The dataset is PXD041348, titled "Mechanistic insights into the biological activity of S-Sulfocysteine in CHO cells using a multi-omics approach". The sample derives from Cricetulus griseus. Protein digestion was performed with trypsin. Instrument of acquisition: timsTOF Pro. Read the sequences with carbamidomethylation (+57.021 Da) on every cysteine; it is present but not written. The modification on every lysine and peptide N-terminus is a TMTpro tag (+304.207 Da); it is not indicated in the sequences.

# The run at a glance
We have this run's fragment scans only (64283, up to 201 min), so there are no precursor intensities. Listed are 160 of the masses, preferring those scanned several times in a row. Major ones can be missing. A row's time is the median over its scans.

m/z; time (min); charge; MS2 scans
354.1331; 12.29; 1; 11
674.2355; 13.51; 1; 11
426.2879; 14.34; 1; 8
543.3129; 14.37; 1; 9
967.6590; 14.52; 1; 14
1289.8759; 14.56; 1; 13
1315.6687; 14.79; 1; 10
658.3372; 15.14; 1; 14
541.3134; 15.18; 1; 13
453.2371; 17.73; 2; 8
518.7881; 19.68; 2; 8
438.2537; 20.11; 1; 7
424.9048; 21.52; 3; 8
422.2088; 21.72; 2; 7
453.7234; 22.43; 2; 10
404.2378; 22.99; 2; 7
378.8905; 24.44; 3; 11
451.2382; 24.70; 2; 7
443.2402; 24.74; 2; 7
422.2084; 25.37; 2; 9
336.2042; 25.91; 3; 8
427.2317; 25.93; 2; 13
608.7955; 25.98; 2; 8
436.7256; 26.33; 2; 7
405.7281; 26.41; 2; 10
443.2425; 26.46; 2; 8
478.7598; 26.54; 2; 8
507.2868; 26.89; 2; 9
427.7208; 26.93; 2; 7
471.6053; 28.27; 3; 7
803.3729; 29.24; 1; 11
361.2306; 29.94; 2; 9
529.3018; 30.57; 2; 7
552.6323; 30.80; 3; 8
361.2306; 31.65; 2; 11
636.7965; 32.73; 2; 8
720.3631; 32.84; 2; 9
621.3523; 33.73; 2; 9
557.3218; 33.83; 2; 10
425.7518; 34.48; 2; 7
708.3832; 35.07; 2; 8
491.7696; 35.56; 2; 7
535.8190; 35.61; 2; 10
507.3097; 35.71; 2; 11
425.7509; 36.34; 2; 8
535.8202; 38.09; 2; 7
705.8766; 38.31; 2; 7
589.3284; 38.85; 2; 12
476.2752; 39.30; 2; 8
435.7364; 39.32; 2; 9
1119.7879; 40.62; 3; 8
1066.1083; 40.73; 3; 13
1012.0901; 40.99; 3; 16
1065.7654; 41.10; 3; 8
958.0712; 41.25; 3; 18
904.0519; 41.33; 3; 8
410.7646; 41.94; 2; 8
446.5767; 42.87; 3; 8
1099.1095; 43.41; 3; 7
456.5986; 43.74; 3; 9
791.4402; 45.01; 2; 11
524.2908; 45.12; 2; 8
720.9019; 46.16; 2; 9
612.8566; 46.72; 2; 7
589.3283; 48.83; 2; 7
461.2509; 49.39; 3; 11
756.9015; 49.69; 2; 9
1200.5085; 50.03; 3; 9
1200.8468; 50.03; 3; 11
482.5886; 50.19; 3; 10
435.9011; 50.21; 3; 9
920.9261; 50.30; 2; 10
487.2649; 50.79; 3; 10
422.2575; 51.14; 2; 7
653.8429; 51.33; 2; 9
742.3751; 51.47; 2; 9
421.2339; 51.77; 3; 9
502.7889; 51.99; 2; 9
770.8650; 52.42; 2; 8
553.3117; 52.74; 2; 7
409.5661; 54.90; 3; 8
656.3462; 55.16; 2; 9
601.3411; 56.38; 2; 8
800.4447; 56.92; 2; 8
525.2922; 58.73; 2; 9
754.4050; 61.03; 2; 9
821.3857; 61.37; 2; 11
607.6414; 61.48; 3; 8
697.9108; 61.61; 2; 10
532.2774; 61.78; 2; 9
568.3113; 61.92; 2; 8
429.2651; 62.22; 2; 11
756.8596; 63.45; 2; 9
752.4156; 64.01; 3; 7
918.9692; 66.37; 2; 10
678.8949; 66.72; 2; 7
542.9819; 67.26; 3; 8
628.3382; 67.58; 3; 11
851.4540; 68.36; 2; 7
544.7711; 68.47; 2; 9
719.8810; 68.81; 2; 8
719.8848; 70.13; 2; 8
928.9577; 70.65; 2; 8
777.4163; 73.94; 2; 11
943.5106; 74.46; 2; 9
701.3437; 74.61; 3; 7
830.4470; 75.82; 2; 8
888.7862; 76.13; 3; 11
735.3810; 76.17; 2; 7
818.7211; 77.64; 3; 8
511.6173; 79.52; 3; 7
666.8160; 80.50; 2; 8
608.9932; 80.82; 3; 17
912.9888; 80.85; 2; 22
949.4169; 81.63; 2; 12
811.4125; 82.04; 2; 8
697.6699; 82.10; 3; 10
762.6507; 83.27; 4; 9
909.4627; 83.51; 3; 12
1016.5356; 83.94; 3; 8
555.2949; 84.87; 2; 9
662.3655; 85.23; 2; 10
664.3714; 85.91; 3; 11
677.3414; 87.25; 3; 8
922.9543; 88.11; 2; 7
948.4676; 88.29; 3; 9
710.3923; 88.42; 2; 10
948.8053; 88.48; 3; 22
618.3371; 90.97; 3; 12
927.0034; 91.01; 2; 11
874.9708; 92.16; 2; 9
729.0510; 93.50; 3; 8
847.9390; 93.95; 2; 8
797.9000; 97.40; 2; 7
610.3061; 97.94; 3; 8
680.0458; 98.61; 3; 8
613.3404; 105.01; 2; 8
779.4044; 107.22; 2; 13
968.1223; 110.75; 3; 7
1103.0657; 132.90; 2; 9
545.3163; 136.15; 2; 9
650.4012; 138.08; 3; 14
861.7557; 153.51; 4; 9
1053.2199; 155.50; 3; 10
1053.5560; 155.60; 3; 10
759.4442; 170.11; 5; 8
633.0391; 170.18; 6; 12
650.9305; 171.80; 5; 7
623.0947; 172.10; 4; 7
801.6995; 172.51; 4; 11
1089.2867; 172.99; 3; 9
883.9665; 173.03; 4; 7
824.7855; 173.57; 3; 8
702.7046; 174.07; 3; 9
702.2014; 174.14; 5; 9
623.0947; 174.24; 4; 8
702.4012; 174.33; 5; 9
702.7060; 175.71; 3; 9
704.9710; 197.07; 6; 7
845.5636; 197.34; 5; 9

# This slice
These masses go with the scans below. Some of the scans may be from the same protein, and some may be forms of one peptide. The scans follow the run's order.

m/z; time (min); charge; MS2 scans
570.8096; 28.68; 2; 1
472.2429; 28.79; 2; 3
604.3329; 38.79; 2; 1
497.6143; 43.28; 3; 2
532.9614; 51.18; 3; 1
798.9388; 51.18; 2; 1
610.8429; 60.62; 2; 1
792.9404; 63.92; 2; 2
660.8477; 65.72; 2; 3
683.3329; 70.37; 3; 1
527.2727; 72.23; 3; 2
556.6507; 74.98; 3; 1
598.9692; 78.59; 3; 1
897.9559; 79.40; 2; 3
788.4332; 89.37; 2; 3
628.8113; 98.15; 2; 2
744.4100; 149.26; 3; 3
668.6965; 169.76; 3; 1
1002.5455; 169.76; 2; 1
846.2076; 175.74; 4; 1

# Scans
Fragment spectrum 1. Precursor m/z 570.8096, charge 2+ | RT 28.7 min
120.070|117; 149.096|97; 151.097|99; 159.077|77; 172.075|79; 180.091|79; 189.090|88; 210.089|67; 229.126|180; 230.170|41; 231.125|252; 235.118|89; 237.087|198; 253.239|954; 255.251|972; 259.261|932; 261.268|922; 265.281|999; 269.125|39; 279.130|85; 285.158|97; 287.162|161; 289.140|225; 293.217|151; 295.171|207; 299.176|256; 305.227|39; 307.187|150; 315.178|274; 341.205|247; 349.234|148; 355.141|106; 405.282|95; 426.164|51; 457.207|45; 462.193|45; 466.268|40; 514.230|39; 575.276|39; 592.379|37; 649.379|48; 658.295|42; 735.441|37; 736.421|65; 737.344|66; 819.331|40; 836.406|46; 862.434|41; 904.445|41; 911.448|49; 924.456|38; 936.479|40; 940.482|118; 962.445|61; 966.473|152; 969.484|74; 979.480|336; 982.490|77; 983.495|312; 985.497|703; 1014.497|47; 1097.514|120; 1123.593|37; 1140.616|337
Putative IDs:
1. VTSGSTER (40%)
2. other (60%)
Peak labels:
mz,ion
1140.62,precursor
737.34,y7
736.42,b5
649.38,b4

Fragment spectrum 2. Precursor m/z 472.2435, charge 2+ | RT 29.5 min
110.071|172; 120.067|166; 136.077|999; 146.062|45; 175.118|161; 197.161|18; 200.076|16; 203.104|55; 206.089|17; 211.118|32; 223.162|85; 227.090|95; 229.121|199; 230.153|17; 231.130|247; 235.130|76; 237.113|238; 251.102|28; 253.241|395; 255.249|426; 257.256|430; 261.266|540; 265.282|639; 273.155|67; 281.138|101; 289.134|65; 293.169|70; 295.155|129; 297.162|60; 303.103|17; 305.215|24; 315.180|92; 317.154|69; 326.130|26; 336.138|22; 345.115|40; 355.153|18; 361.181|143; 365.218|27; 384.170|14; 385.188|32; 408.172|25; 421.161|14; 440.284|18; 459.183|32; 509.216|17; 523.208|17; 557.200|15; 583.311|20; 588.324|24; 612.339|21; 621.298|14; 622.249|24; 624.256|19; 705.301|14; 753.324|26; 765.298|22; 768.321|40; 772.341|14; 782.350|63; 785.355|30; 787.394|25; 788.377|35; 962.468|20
Putative IDs: not identified

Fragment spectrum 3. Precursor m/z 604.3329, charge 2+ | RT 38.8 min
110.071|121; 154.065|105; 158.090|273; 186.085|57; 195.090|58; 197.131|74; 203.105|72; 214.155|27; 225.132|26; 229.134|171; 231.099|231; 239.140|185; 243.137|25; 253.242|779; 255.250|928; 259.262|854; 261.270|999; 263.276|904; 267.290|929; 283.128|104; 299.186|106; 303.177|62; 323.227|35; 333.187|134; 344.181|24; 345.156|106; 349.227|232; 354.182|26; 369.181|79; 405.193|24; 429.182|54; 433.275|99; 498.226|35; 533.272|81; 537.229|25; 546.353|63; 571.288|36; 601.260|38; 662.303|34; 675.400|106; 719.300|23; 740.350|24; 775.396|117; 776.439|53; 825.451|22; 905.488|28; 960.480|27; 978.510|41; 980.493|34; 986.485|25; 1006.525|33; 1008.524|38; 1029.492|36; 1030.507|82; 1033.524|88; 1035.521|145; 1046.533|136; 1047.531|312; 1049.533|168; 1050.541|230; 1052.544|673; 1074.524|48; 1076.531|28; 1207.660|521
Putative IDs:
1. QLETEQR (90%)
Peak labels:
mz,ion
1207.66,precursor
158.09,y1-NH3
775.40,y6
675.40,b3
433.28,b1
533.27,y4
546.35,b2
303.18,y2
776.44,b4
662.30,y5
905.49,b5

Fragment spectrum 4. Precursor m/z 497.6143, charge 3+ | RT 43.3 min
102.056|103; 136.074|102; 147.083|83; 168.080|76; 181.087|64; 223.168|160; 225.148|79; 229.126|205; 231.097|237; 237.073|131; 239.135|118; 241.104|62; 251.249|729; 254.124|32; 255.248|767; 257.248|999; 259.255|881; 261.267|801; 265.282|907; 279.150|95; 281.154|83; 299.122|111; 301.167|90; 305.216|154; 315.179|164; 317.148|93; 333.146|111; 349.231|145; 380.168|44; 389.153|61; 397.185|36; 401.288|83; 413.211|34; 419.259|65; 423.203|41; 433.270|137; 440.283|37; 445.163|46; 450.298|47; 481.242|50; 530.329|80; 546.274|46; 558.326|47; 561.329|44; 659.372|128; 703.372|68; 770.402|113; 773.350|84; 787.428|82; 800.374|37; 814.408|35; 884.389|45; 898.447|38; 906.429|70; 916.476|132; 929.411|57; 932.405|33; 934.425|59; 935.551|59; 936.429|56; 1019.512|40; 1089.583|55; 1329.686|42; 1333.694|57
Putative IDs:
1. NREQEEIIR (90%)
Peak labels:
mz,ion
305.22,whole tag
916.48,y7
659.37,y5
770.40,y6-NH3
102.06,imm. E
401.29,y3
787.43,y6
530.33,y4
419.26,b1
558.33,b2-NH3

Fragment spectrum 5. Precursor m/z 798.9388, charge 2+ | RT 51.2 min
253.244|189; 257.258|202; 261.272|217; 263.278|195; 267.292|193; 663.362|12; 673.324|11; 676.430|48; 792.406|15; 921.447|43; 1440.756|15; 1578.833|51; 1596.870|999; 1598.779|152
Putative IDs:
1. TQEEEPQK (90%)
Peak labels:
mz,ion
1596.87,precursor
676.43,y3
921.45,b5
792.41,b4
663.36,b3

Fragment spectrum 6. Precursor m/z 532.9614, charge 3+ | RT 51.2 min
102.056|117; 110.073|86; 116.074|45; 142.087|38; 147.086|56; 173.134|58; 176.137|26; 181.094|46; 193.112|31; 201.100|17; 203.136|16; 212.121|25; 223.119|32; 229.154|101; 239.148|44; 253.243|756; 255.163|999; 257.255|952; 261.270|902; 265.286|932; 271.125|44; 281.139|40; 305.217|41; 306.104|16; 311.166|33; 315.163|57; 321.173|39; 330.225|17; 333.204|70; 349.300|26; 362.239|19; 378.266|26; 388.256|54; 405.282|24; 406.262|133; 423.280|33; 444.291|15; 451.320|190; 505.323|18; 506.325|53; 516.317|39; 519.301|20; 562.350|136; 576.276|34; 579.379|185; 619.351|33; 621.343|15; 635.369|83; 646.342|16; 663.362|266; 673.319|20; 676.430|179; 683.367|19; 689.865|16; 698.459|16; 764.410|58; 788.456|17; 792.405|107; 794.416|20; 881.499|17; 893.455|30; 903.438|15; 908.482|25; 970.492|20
The same neutral mass as scan 5, at another charge and at about the same time. Shared peaks include that scan's b3, b4 and y3.
Putative IDs:
1. TQEEEPQK (99%)
Peak labels:
mz,ion
663.36,b3
451.32,y1
579.38,y2
676.43,y3
562.35,y2-NH3
406.26,b1
102.06,imm. E
792.41,b4
635.37,a3
764.41,a4
506.33,a2
305.22,whole tag
378.27,a1
646.34,b3-NH3
903.44,b5-H2O

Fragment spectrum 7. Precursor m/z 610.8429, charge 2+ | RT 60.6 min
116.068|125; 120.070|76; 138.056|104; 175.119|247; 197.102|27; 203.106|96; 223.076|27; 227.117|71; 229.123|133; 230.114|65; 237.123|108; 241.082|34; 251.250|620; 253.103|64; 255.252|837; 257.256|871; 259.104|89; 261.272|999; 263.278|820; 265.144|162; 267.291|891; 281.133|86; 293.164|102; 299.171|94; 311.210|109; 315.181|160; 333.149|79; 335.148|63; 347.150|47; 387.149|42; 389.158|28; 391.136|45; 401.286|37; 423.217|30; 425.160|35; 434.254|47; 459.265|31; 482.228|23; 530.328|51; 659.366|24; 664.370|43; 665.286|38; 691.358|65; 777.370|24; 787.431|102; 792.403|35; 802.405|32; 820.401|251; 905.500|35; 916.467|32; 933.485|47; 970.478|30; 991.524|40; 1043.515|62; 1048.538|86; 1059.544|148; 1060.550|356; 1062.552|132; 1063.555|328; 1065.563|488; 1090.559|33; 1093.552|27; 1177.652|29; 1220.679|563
Compared with scan 4, the neutral mass is about 270.15 Da lighter. Shared peaks include scan 4's y3, y4, y5 and y6.
Putative IDs:
1. EQEEIIR (90%)
Peak labels:
mz,ion
1220.68,precursor
820.40,b4
175.12,y1
787.43,y6
691.36,b3
530.33,y4
434.25,b1
933.49,b5
401.29,y3
792.40,a4
659.37,y5

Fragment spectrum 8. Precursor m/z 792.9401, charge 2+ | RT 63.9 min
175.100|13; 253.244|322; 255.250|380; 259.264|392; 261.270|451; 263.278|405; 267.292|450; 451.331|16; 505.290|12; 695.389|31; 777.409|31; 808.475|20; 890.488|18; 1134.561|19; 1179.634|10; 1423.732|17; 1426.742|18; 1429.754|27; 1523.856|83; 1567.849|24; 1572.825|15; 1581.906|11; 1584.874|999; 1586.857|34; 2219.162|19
Putative IDs:
1. TNQELEDK (90%)
Peak labels:
mz,ion
1584.87,precursor
777.41,b4
695.39,y3
808.48,y4
1134.56,b7
890.49,b5
1179.63,y7

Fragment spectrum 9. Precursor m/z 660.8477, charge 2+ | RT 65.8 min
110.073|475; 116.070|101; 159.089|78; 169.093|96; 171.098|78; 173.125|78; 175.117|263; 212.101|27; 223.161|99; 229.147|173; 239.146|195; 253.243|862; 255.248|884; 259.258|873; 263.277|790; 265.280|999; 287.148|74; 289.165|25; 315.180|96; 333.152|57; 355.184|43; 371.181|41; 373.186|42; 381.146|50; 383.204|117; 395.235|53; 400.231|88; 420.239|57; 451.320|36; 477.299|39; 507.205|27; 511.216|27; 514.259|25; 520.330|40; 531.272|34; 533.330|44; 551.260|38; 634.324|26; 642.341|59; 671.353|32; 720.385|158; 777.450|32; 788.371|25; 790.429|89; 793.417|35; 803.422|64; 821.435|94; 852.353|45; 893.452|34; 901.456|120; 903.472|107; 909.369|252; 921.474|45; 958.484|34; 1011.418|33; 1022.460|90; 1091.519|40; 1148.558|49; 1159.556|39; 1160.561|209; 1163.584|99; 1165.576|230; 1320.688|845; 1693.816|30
Putative IDs:
1. DLEQMPQR (90%)
Peak labels:
mz,ion
1320.69,precursor
175.12,y1
901.46,y7
383.20,y3-NH3
903.47,b5-H2O
790.43,b4
400.23,y3
420.24,b1
921.47,b5
533.33,b2
531.27,y4
788.37,y6

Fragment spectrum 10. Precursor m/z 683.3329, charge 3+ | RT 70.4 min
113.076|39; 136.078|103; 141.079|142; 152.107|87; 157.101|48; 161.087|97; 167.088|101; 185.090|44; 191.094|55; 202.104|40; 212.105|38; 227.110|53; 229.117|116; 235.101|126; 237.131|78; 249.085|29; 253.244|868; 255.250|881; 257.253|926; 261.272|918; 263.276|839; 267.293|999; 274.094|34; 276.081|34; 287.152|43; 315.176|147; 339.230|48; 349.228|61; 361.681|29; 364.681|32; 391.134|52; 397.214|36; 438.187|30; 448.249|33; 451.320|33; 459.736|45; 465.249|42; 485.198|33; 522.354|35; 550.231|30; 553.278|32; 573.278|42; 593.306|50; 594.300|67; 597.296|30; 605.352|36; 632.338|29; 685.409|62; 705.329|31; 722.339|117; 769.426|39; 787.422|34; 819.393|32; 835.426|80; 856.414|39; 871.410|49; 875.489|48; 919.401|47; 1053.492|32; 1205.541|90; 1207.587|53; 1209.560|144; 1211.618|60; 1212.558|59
Putative IDs:
1. CQELTQECDEK (90%)
Peak labels:
mz,ion
722.34,b3
835.43,b4
593.31,b2
465.25,b1
451.32,y1
705.33,b3-NH3

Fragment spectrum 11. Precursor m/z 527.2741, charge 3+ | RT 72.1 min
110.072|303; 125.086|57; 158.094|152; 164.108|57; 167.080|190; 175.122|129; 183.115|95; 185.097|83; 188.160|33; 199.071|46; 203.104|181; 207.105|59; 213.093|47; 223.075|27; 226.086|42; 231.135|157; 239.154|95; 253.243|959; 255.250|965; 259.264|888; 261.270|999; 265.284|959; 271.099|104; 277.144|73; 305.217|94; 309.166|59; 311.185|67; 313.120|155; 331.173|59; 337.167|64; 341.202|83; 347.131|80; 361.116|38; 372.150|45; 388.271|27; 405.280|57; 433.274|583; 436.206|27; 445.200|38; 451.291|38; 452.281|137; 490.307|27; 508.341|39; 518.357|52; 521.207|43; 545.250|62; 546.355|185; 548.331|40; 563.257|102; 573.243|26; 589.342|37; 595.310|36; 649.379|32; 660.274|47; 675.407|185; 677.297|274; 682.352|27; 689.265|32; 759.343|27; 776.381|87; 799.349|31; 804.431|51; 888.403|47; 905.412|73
Putative IDs:
1. QIEEVNEQMR (99%)
Peak labels:
mz,ion
433.27,b1
677.30,y5
546.36,b2
675.41,b3
158.09,y1-NH3
175.12,y1
563.26,y4
776.38,y6
905.41,y7
545.25,y4-H2O
405.28,a1
518.36,a2
804.43,b4
888.40,y7-NH3
660.27,y5-NH3
372.15,internal NEQ
759.34,y6-NH3

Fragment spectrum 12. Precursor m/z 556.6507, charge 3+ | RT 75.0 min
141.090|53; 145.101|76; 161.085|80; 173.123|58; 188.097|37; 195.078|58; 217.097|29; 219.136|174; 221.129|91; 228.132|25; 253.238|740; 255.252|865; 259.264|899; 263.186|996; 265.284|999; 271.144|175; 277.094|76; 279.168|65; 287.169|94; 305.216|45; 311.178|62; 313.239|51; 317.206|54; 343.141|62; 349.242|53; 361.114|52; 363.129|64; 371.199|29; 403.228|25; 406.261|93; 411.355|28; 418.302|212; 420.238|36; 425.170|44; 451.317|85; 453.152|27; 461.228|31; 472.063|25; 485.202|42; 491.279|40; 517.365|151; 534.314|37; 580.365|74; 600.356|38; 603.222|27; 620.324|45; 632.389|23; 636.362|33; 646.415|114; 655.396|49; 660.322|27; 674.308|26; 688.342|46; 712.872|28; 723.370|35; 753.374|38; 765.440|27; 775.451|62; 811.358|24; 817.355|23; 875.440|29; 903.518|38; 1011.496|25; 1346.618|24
Putative IDs:
1. LVEEQNAEK (90%)
Peak labels:
mz,ion
418.30,b1
517.37,b2
646.42,b3
451.32,y1
580.37,y2
775.45,b4
305.22,whole tag
903.52,b5
765.44,y4

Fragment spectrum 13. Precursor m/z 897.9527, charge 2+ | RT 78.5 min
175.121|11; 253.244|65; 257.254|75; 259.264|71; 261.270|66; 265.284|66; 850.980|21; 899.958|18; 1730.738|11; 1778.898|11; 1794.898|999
Putative IDs:
1. AEELCSQVNEGVR (60%)
2. other (40%)
Peak labels:
mz,ion
1794.90,precursor
175.12,y1

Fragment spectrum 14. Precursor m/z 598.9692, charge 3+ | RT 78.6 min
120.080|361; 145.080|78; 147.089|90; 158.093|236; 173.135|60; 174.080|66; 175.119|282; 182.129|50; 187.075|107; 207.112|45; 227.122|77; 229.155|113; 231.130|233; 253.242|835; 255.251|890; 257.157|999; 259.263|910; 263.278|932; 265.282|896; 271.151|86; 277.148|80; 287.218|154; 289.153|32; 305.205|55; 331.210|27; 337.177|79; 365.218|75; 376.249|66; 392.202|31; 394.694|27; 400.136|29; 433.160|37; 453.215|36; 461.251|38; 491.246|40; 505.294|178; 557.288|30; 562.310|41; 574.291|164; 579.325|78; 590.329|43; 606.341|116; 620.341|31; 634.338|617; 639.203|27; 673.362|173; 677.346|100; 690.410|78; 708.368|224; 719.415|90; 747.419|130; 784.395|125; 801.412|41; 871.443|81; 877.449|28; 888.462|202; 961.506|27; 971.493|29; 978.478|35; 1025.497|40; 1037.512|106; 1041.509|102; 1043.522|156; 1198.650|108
Putative IDs:
1. AEELCSQVNEGVR (99%)
Peak labels:
mz,ion
257.16,y2-NH3
634.34,b3
175.12,y1
158.09,y1-NH3
888.46,y8
505.29,b2
673.36,y6
574.29,y5
747.42,b4
784.40,y7-NH3
606.34,a3
871.44,y8-NH3
376.25,b1
801.41,y7
392.20,y7-H2O 2+
331.21,y3

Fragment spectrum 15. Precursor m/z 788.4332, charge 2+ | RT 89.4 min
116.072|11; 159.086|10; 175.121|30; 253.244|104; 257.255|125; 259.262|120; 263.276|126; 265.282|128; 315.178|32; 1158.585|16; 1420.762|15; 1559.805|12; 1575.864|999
Putative IDs:
1. LLQQENEELR (60%)
2. other (40%)
Peak labels:
mz,ion
1575.86,precursor
175.12,y1
1158.59,y9

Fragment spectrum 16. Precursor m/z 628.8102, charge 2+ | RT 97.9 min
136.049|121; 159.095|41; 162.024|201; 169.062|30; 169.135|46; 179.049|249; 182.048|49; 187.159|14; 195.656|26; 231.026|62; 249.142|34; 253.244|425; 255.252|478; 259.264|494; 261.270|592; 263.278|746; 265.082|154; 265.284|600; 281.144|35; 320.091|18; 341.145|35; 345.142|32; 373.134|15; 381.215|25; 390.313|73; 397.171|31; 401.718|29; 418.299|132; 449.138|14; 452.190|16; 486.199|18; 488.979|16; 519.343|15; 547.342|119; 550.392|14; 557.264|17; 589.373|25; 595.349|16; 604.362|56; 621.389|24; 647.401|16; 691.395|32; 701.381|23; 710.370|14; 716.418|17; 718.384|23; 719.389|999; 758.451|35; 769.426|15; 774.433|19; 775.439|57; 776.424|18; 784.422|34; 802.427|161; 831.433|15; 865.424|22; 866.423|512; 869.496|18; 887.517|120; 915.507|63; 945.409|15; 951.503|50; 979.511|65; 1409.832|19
Putative IDs:
1. IEGDM[Oxidation]IVC (99%)
Peak labels:
mz,ion
719.39,b4
866.42,b5
179.05,y1
802.43,b5-CH4SO
418.30,b1
547.34,b2
979.51,b6
915.51,b6-CH4SO
604.36,b3
691.40,a4
701.38,b4-H2O
320.09,internal GDM[Oxidation]
519.34,a2

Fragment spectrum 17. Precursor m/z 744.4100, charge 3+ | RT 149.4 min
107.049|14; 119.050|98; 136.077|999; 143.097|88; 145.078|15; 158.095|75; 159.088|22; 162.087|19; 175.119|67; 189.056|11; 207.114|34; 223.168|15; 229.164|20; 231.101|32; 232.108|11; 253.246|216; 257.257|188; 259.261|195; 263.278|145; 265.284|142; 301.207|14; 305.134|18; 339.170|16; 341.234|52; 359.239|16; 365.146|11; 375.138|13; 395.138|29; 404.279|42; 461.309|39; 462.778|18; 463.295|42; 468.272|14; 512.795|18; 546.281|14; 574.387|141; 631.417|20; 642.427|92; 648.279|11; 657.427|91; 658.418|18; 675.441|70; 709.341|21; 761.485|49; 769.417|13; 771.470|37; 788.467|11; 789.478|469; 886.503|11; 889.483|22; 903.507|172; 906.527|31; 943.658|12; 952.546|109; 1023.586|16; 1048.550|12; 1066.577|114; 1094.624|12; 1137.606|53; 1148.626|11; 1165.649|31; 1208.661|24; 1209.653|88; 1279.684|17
Putative IDs:
1. VGLTNYAAAYCTGLLLAR (99%)
Peak labels:
mz,ion
136.08,imm. Y
789.48,b5
903.51,y8
574.39,b3
1066.58,y9
952.55,b6
642.43,y6
657.43,b4-H2O
158.10,y1-NH3
675.44,b4
175.12,y1
1137.61,y10
761.49,a5
404.28,b1
461.31,b2
771.47,b5-H2O
1165.65,b9
395.14,internal AYC
1208.66,y11
1279.68,y12
359.24,y3
1023.59,b7
1094.62,b8
1048.55,y9-H2O
1148.63,b9-NH3

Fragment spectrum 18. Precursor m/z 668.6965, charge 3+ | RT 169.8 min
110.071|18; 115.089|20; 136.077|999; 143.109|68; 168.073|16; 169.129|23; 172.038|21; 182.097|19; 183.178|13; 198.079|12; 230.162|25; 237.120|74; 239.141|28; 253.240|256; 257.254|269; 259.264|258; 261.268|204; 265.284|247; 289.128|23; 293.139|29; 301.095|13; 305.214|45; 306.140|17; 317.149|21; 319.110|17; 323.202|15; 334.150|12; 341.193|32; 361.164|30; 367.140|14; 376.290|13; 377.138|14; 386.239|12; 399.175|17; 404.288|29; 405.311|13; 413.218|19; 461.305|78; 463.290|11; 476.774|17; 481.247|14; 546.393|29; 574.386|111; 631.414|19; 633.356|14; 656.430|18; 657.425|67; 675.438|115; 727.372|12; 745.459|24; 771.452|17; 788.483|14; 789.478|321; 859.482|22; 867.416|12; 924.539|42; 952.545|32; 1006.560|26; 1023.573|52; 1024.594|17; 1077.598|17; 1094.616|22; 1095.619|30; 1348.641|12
Relative to scan 17, this peptide measures about 227.14 Da lighter. Recurring here: that scan's b1, b2, b3, b4, b5, b6, b7 and b8.
Putative IDs:
1. VGLTNYAAAYCTGLLL (99%)
Peak labels:
mz,ion
136.08,imm. Y
789.48,b5
675.44,b4
574.39,b3
461.31,b2
657.43,b4-H2O
1023.57,b7
305.21,whole tag
952.55,b6
404.29,b1
546.39,a3
1006.56,b7-NH3
1094.62,b8
319.11,internal CTG
1077.60,b8-NH3
301.10,internal CTG-H2O
376.29,a1

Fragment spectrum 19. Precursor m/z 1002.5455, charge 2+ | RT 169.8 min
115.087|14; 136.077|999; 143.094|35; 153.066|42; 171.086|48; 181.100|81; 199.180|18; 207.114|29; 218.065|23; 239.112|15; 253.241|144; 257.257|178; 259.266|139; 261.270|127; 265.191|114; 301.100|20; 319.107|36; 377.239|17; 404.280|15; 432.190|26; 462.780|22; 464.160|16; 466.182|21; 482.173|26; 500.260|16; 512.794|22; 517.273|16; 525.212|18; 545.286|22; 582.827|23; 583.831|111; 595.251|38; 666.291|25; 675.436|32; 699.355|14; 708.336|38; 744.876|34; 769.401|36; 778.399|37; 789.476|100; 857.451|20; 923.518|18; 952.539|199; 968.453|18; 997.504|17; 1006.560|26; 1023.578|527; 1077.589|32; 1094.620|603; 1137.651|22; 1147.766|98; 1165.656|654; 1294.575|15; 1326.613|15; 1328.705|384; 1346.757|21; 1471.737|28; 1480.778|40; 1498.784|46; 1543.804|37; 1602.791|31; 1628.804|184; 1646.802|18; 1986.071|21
The same neutral mass as scan 18, in a different charge state and at about the same time. The peaks in common include that scan's b1, b4, b5, b6, b7 and b8.
Putative IDs:
1. VGLTNYAAAYCTGLLL (99%)
Peak labels:
mz,ion
136.08,imm. Y
1165.66,b9
1094.62,b8
1023.58,b7
1328.71,b10
952.54,b6
1628.80,b13-H2O
789.48,b5
1543.80,y14
319.11,internal CTG
1077.59,b8-NH3
675.44,b4
1471.74,b11-NH3
1006.56,b7-NH3
432.19,internal CTGL
482.17,internal YCTG
1137.65,a9
1646.80,b13
404.28,b1

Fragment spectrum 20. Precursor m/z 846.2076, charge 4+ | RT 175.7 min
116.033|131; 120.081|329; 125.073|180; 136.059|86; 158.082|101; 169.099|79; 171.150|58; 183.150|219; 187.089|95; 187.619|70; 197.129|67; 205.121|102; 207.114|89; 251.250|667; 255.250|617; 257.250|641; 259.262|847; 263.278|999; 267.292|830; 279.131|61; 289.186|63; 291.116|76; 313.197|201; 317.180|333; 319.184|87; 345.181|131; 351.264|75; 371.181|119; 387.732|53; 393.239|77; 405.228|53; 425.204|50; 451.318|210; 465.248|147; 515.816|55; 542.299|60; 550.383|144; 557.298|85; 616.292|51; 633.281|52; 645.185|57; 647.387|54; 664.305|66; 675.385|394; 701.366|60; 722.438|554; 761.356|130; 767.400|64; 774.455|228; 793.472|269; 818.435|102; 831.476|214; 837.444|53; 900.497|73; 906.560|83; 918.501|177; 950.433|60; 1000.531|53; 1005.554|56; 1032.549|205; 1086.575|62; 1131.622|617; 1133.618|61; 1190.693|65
Putative IDs:
1. CPLVGSNVPWAFMQGEIATILAGDVK (90%)
Peak labels:
mz,ion
1131.62,b8
722.44,y4
675.39,b3
120.08,imm. F
793.47,y5
774.46,b4
831.48,b5
451.32,y1
1032.55,b7
918.50,b6
465.25,b1
550.38,y2
906.56,y6
900.50,b6-H2O
647.39,a3

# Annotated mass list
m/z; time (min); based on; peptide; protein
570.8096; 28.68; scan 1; VTSGSTER (only a guess); Glyr1, if the peptide is right
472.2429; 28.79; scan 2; unknown; -
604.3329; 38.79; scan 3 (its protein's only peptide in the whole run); QLETEQR; Pdcl (rests on one peptide)
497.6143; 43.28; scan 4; NREQEEIIR; Itsn2
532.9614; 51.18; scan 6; TQEEEPQK; Itsn2
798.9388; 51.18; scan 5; TQEEEPQK; Itsn2
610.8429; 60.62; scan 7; EQEEIIR; Itsn2
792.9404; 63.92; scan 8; TNQELEDK; Tight junction-associated protein 1 (A0A061IQH4)
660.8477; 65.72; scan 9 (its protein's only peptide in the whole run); DLEQMPQR; Iws1 (rests on one peptide)
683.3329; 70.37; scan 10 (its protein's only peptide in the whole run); CQELTQECDEK; Ift81 (rests on one peptide)
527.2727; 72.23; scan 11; QIEEVNEQMR; Dnajc2
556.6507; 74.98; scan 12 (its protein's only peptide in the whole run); LVEEQNAEK; DnaJ homolog subfamily C member 21 (A0A8C2MX05) (rests on one peptide)
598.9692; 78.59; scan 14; AEELCSQVNEGVR; Itsn2
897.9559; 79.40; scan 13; AEELCSQVNEGVR (uncertain); Itsn2, if the peptide is right
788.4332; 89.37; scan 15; LLQQENEELR (uncertain); Tight junction-associated protein 1 (A0A061IQH4), if the peptide is right
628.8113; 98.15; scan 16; IEGDM[Oxidation]IVC; Rpl5
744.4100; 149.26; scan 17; VGLTNYAAAYCTGLLLAR; Rpl5
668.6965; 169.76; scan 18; VGLTNYAAAYCTGLLL; Rpl5
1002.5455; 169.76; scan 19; VGLTNYAAAYCTGLLL; Rpl5
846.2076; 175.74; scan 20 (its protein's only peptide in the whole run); CPLVGSNVPWAFMQGEIATILAGDVK; Irf2bp2 (rests on one peptide)

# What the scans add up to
- Scans 4, 5, 6, 7 and 14: 4 peptides of Intersectin-2 isoform X1 (Itsn2, A0A9J7JX91). These scans cover residues 351-358, 476-484 and 1348-1360 of its 1660 residues. Scan 13 may belong here too.
- Scans 16, 17, 18 and 19: 3 peptides of Large ribosomal subunit protein uL18 (Rpl5, A0A3L7HAC5). These scans cover residues 69-76 and 90-107 of its 297 residues.